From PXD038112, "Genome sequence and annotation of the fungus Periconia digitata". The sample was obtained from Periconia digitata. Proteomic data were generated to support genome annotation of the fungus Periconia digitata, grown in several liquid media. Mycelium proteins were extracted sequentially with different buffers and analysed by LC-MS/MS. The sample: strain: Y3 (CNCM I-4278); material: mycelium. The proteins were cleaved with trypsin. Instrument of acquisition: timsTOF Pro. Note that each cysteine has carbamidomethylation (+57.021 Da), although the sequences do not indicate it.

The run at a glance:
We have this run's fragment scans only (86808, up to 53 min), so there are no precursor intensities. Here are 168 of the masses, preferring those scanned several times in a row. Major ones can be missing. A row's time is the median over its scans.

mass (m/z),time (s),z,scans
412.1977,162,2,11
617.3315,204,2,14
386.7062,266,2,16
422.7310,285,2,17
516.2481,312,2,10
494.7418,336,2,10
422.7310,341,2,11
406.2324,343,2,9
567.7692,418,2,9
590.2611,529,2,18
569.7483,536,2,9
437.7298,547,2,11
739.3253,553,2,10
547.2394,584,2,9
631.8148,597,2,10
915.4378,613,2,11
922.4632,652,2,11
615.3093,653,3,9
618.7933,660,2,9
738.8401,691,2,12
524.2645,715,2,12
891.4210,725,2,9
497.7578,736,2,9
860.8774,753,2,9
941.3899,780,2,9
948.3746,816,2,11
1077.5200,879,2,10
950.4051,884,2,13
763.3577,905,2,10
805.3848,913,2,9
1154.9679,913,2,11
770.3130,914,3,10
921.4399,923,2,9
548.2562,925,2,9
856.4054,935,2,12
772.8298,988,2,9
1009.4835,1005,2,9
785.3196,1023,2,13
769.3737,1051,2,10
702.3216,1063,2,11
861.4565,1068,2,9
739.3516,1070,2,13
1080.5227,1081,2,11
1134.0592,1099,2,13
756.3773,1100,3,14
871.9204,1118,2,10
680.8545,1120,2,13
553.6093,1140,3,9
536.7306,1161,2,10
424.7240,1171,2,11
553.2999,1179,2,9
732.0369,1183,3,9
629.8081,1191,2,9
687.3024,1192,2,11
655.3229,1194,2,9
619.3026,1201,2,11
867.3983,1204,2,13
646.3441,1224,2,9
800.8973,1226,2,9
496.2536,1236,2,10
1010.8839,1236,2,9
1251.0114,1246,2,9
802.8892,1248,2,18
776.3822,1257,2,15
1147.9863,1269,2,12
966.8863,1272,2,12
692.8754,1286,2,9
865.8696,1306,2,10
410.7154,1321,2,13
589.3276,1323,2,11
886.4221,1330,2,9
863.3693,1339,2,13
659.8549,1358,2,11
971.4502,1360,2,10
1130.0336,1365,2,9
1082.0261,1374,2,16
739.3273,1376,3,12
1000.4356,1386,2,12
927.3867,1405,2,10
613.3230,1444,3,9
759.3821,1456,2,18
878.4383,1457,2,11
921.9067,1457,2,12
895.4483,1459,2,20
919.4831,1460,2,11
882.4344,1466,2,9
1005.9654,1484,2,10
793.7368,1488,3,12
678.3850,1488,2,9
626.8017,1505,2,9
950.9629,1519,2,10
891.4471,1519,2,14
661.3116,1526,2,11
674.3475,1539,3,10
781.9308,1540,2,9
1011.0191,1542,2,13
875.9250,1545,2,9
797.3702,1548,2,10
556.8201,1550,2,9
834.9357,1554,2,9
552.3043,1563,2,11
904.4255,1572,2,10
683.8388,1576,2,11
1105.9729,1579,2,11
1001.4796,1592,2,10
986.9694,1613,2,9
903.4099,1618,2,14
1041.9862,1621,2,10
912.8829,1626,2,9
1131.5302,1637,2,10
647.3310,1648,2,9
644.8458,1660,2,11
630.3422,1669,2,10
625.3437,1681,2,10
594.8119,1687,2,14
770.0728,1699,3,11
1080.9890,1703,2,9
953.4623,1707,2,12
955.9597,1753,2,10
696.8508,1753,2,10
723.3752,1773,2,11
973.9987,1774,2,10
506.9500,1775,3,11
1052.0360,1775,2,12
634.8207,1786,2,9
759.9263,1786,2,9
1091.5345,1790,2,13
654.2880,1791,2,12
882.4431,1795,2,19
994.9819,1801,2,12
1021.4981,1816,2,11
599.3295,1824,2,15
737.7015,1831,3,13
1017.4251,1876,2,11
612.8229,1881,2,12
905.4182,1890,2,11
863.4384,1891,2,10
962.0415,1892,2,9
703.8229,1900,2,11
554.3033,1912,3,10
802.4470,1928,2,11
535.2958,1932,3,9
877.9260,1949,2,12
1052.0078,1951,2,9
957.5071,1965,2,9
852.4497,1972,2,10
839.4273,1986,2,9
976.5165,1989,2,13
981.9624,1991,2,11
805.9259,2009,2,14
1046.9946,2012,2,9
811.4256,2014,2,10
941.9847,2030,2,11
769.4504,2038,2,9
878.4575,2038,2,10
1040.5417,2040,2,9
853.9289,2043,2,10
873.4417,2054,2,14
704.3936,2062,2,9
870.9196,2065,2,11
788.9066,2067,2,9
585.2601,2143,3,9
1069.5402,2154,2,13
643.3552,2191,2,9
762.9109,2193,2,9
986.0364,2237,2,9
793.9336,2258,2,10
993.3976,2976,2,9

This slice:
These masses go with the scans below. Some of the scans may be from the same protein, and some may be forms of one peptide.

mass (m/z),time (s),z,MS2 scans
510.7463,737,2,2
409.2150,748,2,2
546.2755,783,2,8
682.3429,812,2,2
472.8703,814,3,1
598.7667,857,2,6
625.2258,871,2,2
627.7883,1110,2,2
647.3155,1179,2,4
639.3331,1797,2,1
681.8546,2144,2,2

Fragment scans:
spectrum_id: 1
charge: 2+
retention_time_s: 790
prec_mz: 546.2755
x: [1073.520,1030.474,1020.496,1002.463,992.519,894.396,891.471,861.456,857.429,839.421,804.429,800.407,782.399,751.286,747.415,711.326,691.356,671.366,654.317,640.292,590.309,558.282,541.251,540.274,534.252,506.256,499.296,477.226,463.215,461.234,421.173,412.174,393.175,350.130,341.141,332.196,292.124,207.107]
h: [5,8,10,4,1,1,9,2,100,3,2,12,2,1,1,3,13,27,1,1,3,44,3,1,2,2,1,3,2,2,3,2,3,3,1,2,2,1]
Call: AYGELPENAK
Confidence in the match: 90%
Competing matches: none
Fragment annotation: y8 (857.429); y5 (558.282); y6 (671.366); y7 (800.407); y9 (1020.496); y9-H2O (1002.463); y8-H2O (839.421); a4 (393.175); y5-NH3 (541.251); b4 (421.173); internal YGE (350.130); b3 (292.124); y3 (332.196); y4 (461.234); b5 (534.252); a5 (506.256); y7-H2O (782.399); internal YGEL (463.215); y5-H2O (540.274); internal PEN (341.141)
Likely co-fragmented peptide: AESITITNDK [z=2] - y4 (477.226); y5 (590.309); y6 (691.356); y8 (891.471)

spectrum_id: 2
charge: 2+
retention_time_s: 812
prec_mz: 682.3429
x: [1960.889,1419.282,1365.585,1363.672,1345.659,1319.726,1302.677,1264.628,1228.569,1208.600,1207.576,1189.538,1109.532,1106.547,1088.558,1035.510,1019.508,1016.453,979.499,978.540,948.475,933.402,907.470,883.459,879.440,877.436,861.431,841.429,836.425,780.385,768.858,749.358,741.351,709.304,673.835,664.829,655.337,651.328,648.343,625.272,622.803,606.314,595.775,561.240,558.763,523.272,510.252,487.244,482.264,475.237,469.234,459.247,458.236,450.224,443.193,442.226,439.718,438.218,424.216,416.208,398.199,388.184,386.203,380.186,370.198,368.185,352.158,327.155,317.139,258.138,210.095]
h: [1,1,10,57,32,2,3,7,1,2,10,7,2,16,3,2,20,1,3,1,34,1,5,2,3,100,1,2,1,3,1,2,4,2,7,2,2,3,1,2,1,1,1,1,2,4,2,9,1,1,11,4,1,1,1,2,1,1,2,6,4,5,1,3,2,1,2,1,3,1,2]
Call: VGTSAAPEQTGFAK
Confidence in the match: 99%
Competing matches: none
Fragment annotation: y8 (877.436); p (1363.672); y9 (948.475); y10 (1019.508); y11 (1106.547); b6-H2O (469.234); y12 (1207.576); b6 (487.244); p-NH3 2+ (673.835); y13 (1264.628); b5 (416.208); b5-H2O (398.199); y11-H2O (1088.558); y7 (780.385); y10 2+ (510.252); y12-NH3 2+ (595.775); b3 (258.138)

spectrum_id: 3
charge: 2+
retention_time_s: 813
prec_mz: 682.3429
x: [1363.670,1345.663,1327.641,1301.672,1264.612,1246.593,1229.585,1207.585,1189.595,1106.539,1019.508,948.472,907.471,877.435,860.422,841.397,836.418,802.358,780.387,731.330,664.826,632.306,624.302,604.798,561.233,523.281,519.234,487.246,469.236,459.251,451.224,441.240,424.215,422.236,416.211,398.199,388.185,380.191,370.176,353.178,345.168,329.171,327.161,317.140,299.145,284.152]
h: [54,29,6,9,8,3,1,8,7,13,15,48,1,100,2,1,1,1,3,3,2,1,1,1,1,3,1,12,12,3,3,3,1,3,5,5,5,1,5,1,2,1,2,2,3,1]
The same precursor as scan 2 and at about the same time. Shared peaks include that scan's b6, y7, y8, y9, y10, y11, y12 and y13.
Call: VGTSAAPEQTGFAK
Confidence in the match: 99%
Competing matches: none
Fragment annotation: y8 (877.435); p (1363.670); y9 (948.472); y10 (1019.508); y11 (1106.539); b6 (487.246); b6-H2O (469.236); y13 (1264.612); y12 (1207.585); b5-H2O (398.199); b5 (416.211); y13-H2O (1246.593); a6 (459.251); y4 (422.236); y7 (780.387); y5 (523.281); b4-H2O (327.161); b9 (841.397)

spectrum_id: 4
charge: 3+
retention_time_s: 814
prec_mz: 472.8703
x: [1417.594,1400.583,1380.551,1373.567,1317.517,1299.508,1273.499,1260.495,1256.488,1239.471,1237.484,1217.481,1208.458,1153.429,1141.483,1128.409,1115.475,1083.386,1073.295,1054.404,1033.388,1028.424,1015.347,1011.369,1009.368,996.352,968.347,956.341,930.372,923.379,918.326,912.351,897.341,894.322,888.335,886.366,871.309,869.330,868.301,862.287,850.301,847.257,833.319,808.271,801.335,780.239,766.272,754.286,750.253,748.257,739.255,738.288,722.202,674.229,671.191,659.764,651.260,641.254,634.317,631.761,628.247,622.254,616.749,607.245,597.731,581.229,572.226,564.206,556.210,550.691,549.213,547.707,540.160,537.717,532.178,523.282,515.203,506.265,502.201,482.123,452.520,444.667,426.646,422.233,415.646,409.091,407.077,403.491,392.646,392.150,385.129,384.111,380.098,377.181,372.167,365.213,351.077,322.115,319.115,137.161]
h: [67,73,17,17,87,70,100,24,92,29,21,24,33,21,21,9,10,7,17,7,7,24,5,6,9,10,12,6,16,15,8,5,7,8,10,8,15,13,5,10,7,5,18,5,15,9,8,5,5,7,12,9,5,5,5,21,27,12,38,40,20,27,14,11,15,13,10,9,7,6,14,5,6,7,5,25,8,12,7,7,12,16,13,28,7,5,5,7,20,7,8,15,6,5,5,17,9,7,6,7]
Call: VGTSAAPEQTGFAK with an iron(III) ion in place of three protons (+52.911 Da) (unlocalised)
Confidence in the match: 25%
Competing matches: none
Fragment annotation: y13 (1317.517); y13-H2O (1299.508); y6-NH3 (634.317); y4 (422.233); y12-NH3 2+ (622.254); y5 (523.282); y12 (1260.495); y3 (365.213); y5-NH3 (506.265); b9 (894.322); b8 (766.272); y10-H2O (1054.404); b8-H2O (748.257); internal TGFA (377.181); y8-H2O (912.351)

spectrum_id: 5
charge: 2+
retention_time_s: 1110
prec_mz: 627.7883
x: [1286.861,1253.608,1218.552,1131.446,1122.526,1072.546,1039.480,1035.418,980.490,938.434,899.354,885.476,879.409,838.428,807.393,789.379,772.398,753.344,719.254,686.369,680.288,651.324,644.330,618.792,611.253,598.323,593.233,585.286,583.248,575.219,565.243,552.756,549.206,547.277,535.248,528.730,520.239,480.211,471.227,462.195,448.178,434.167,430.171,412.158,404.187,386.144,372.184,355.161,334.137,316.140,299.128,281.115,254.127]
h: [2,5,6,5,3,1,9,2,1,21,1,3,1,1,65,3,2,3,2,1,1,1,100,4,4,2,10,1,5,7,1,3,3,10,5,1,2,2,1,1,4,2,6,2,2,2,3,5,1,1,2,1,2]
Call: not identified

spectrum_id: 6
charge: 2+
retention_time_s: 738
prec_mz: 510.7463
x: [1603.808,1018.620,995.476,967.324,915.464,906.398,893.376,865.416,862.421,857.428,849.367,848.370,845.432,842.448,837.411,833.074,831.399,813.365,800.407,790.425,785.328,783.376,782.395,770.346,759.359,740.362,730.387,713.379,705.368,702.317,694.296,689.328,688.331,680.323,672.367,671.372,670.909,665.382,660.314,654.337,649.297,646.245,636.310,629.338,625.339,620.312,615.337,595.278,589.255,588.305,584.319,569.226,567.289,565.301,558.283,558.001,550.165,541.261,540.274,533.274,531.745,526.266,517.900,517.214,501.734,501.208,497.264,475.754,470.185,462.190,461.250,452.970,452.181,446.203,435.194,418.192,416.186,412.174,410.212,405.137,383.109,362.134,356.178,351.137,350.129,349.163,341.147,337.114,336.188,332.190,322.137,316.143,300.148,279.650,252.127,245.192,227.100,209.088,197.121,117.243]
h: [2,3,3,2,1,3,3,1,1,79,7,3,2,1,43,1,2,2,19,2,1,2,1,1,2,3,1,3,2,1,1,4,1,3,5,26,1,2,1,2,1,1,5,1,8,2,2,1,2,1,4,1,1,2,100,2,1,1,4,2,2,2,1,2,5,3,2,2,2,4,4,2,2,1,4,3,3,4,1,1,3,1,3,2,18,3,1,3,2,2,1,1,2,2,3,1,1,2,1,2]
Relative to scan 1, the neutral mass is about 71.06 Da lighter. Shared peaks include scan 1's y3, y5, y6, y7 and y8.
Call: YGELPENAK
Confidence in the match: 98%
Competing matches: none
Fragment annotation: y5 (558.283); y8 (857.428); y6 (671.372); y7 (800.407); b3 (350.129); y5-H2O (540.274); y5 2+ (279.650); y7-NH3 (783.376); internal PE-H2O (209.088); y6 2+ (336.188); y6-NH3 (654.337); y3 (332.190); y5-NH3 (541.261); internal PE (227.100); a3 (322.137); b7-H2O (785.328); y7-H2O (782.395)

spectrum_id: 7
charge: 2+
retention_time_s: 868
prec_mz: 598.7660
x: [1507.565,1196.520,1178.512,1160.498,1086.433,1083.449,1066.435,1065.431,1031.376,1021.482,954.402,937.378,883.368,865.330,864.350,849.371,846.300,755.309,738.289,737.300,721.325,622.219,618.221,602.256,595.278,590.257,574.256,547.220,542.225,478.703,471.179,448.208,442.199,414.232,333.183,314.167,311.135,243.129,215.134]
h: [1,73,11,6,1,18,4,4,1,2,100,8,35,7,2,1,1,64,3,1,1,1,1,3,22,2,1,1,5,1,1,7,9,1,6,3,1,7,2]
Call: LEAQCFDGTR
Confidence in the match: 99%
Competing matches: none
Fragment annotation: y8 (954.402); p (1196.520); y6 (755.309); y7 (883.368); y5 (595.278); y9 (1083.449); y8-NH3 (937.378); y4 (448.208); b2 (243.129); y3 (333.183); y9 2+ (542.225); y9-H2O M+1 (1066.435); y9-H2O (1065.431); y6-NH3 (738.289); b5 (602.256); b3 (314.167); b7 (864.350); a2 (215.134); p-NH3 2+ (590.257); y6-H2O (737.300)

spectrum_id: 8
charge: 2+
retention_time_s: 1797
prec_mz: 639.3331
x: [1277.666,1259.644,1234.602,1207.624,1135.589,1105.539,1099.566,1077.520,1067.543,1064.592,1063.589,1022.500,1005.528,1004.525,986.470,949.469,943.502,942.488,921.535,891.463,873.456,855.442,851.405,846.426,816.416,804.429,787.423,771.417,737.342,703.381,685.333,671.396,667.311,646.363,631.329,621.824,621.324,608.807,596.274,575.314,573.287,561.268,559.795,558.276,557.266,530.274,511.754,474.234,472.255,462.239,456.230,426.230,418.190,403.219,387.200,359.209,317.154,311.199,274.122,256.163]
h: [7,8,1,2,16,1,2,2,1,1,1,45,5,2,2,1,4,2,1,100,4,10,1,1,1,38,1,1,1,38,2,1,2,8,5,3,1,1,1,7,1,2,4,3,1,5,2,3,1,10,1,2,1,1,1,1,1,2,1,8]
Call: AALMSTGAIWTR
Confidence in the match: 99%
Competing matches: none
Fragment annotation: y8 (891.463); y9 (1022.500); y6 (703.381); y7 (804.429); y10 (1135.589); y3 (462.239); y5 (646.363); b3 (256.163); y8-H2O (873.456); b5 (474.234); y9 2+ (511.754); b8-H2O (685.333); b5-H2O (456.230); b4 (387.200); b9 (816.416); b6-H2O (557.266); internal AIWT (472.255); a4 (359.209)

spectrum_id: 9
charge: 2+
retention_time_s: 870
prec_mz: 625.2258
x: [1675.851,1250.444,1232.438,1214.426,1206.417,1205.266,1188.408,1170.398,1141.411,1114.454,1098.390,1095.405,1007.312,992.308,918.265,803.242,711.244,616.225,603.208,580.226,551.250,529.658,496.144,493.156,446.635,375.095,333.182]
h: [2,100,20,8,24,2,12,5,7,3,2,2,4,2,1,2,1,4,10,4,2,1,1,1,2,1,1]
Call: LEAQCFDGTR + an iron(III) ion in place of three protons (+52.911 Da) (site open)
Confidence in the match: 40%
Competing matches: none
Fragment annotation: y8 (1007.312); p-H2O 2+ (616.225); y3 (333.182); y7-H2O (918.265)

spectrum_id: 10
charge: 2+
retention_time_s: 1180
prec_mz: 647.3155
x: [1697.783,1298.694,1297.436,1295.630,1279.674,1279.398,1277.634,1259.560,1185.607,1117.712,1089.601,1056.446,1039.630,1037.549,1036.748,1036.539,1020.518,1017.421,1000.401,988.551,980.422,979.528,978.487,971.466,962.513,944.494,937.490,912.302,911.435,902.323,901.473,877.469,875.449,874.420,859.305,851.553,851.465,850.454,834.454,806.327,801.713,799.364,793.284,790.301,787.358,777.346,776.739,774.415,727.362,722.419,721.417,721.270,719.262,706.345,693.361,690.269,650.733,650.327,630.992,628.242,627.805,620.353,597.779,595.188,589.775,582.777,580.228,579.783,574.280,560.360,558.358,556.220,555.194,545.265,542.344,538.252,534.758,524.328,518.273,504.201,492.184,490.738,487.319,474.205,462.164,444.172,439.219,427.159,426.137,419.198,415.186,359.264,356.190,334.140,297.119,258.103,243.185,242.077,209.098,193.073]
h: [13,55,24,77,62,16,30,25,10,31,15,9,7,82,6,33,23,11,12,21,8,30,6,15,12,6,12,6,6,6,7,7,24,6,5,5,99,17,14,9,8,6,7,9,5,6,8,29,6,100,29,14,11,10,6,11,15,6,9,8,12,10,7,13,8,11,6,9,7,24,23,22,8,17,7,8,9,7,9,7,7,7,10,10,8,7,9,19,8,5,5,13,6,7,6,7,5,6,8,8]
Call: EEGQEYAQVLK
Confidence in the match: 90%
Competing matches: none
Fragment annotation: y6 (721.417); y5 (558.358); y7 (850.454); y3 (359.264); b9-NH3 (1017.421); y4 (487.319); y9 2+ (518.273); b5-H2O (555.194); y10-NH3 2+ (574.280); b4 (444.172)

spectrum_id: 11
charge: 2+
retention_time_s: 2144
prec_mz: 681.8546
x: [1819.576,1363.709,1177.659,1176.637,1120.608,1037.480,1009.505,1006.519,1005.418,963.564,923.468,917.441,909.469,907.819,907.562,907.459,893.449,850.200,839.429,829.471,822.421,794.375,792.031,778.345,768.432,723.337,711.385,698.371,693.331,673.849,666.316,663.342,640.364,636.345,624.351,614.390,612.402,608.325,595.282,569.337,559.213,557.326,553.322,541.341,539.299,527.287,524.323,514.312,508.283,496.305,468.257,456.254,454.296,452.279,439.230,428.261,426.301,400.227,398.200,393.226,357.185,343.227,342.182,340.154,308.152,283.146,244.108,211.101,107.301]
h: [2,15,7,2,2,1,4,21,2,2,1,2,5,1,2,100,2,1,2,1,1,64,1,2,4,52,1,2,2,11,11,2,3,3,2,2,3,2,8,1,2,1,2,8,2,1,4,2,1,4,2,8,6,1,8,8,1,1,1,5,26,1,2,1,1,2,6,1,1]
Call: WGLVIAGASDFAR
Confidence in the match: 99%
Competing matches: none
Fragment annotation: y9 (907.459); y8 (794.375); y7 (723.337); b3 (357.185); y10 (1006.519); y6 (666.316); y5 (595.282); a4 (428.261); b4 (456.254); b2 (244.108); y3 (393.226); b8 (768.432); y12 (1176.637); b5 (569.337)

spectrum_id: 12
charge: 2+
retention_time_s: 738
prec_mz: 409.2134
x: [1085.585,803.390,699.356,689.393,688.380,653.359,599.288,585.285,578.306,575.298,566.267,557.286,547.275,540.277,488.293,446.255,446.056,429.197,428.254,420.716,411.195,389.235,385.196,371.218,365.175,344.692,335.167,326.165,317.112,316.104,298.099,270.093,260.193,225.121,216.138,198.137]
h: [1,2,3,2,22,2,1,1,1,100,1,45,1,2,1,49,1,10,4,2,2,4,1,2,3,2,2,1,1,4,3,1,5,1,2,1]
Call: ELEGELK
Confidence in the match: 99%
Competing matches: none
Fragment annotation: y5 (575.298); y4 (446.255); y5-H2O (557.286); y6 (688.380); b4 (429.197); y2 (260.193); y3 (389.235); y6 2+ (344.692); b2-H2O (225.121)

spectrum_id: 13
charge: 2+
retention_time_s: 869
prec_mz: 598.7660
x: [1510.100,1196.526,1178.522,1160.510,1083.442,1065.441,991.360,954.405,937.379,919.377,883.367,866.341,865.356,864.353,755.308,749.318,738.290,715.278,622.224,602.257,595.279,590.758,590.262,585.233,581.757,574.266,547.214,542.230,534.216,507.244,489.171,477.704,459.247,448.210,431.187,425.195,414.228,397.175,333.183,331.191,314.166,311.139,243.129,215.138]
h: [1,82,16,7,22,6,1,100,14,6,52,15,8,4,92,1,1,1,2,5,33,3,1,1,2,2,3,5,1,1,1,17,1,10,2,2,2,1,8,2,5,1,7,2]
Same precursor as scan 7 and at about the same time. Recurring here: that scan's y3, y4, y5, y6, y7, y8, y9 and y9 2+.
Call: LEAQCFDGTR
Confidence in the match: 99%
Competing matches: none
Fragment annotation: y8 (954.405); y6 (755.308); p (1196.526); y7 (883.367); y5 (595.279); y9 (1083.442); y8 2+ (477.704); y7-NH3 (866.341); y8-NH3 (937.379); y4 (448.210); y7-H2O (865.356); y3 (333.183); b2 (243.129); y9-H2O (1065.441); b3 (314.166); b5 (602.257); y9 2+ (542.230); b7 (864.353); y4-NH3 (431.187); a2 (215.138); b4-NH3 (425.195); p-NH3 2+ (590.262); b6 (749.318); b5-NH3 (585.233); internal EAQC (489.171); y6-NH3 (738.290)

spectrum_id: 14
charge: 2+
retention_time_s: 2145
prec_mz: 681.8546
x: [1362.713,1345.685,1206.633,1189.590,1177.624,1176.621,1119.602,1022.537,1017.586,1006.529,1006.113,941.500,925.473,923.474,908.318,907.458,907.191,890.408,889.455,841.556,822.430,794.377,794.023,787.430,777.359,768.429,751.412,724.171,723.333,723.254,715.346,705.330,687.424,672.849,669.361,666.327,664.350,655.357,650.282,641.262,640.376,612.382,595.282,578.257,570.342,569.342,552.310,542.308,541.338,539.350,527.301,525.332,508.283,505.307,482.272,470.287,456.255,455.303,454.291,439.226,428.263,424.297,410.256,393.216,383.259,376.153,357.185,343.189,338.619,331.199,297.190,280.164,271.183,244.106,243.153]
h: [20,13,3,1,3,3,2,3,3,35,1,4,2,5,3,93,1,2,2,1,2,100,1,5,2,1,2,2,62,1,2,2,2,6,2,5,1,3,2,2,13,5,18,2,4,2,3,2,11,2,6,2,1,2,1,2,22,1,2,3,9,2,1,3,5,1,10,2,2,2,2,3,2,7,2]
Same precursor as scan 11 and at about the same time. Recurring here: that scan's y3, y5, y6, y7, y8, y9, y10 and y12.
Call: WGLVIAGASDFAR
Confidence in the match: 99%
Competing matches: none
Fragment annotation: y8 (794.377); y9 (907.458); y7 (723.333); y10 (1006.529); b4 (456.255); p (1362.713); y5 (595.282); b6 (640.376); b3 (357.185); a4 (428.263); b2 (244.106); p-H2O 2+ (672.849); y6 (666.327); internal GLVI (383.259); a6 (612.382); y12 M+1 (1177.624); y3 (393.216); y12 (1176.621); y8-NH3 (777.359); y5-NH3 (578.257); y9-H2O (889.455); y7-H2O (705.330); y11 (1119.602); b5 (569.342); b8 (768.429)

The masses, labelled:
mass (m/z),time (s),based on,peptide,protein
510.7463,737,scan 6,YGELPENAK,Eukaryotic translation initiation factor 1A (A0A9W4XVF4)
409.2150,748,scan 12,ELEGELK,Mitochondrial pyruvate carrier (A0A9W4U3B1)
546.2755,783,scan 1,AYGELPENAK,Eukaryotic translation initiation factor 1A (A0A9W4XVF4)
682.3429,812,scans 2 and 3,VGTSAAPEQTGFAK,Mitochondrial pyruvate carrier (A0A9W4U3B1)
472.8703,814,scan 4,"VGTSAAPEQTGFAK and an iron(III) ion in place of three protons (+52.911 Da), position not fixed by the fragments (only a guess)","Mitochondrial pyruvate carrier (A0A9W4U3B1), if the peptide is right"
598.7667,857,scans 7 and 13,LEAQCFDGTR,Eukaryotic translation initiation factor 1A (A0A9W4XVF4)
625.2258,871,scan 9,"LEAQCFDGTR, carrying an iron(III) ion in place of three protons (+52.911 Da) at an undetermined site (only a guess)","Eukaryotic translation initiation factor 1A (A0A9W4XVF4), if the peptide is right"
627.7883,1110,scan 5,not assigned,-
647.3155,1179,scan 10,EEGQEYAQVLK,Eukaryotic translation initiation factor 1A (A0A9W4XVF4)
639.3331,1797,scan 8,AALMSTGAIWTR,Mitochondrial pyruvate carrier (A0A9W4U3B1)
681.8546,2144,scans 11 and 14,WGLVIAGASDFAR,Mitochondrial pyruvate carrier (A0A9W4U3B1)

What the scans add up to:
- Scans 1, 6, 7, 10 and 13: 4 peptides of Eukaryotic translation initiation factor 1A (PDIGIT_LOCUS12429, A0A9W4XVF4). These scans cover residues 30-40, 47-56 and 105-114 of its 157 residues. Scan 9 may belong here too.
- Scans 2, 3, 8, 11, 12 and 14: 4 peptides of Mitochondrial pyruvate carrier (PDIGIT_LOCUS1264, A0A9W4U3B1). These scans cover residues 26-39, 98-110, 121-132 and 182-188 of its 200 residues. Scan 4 may belong here too.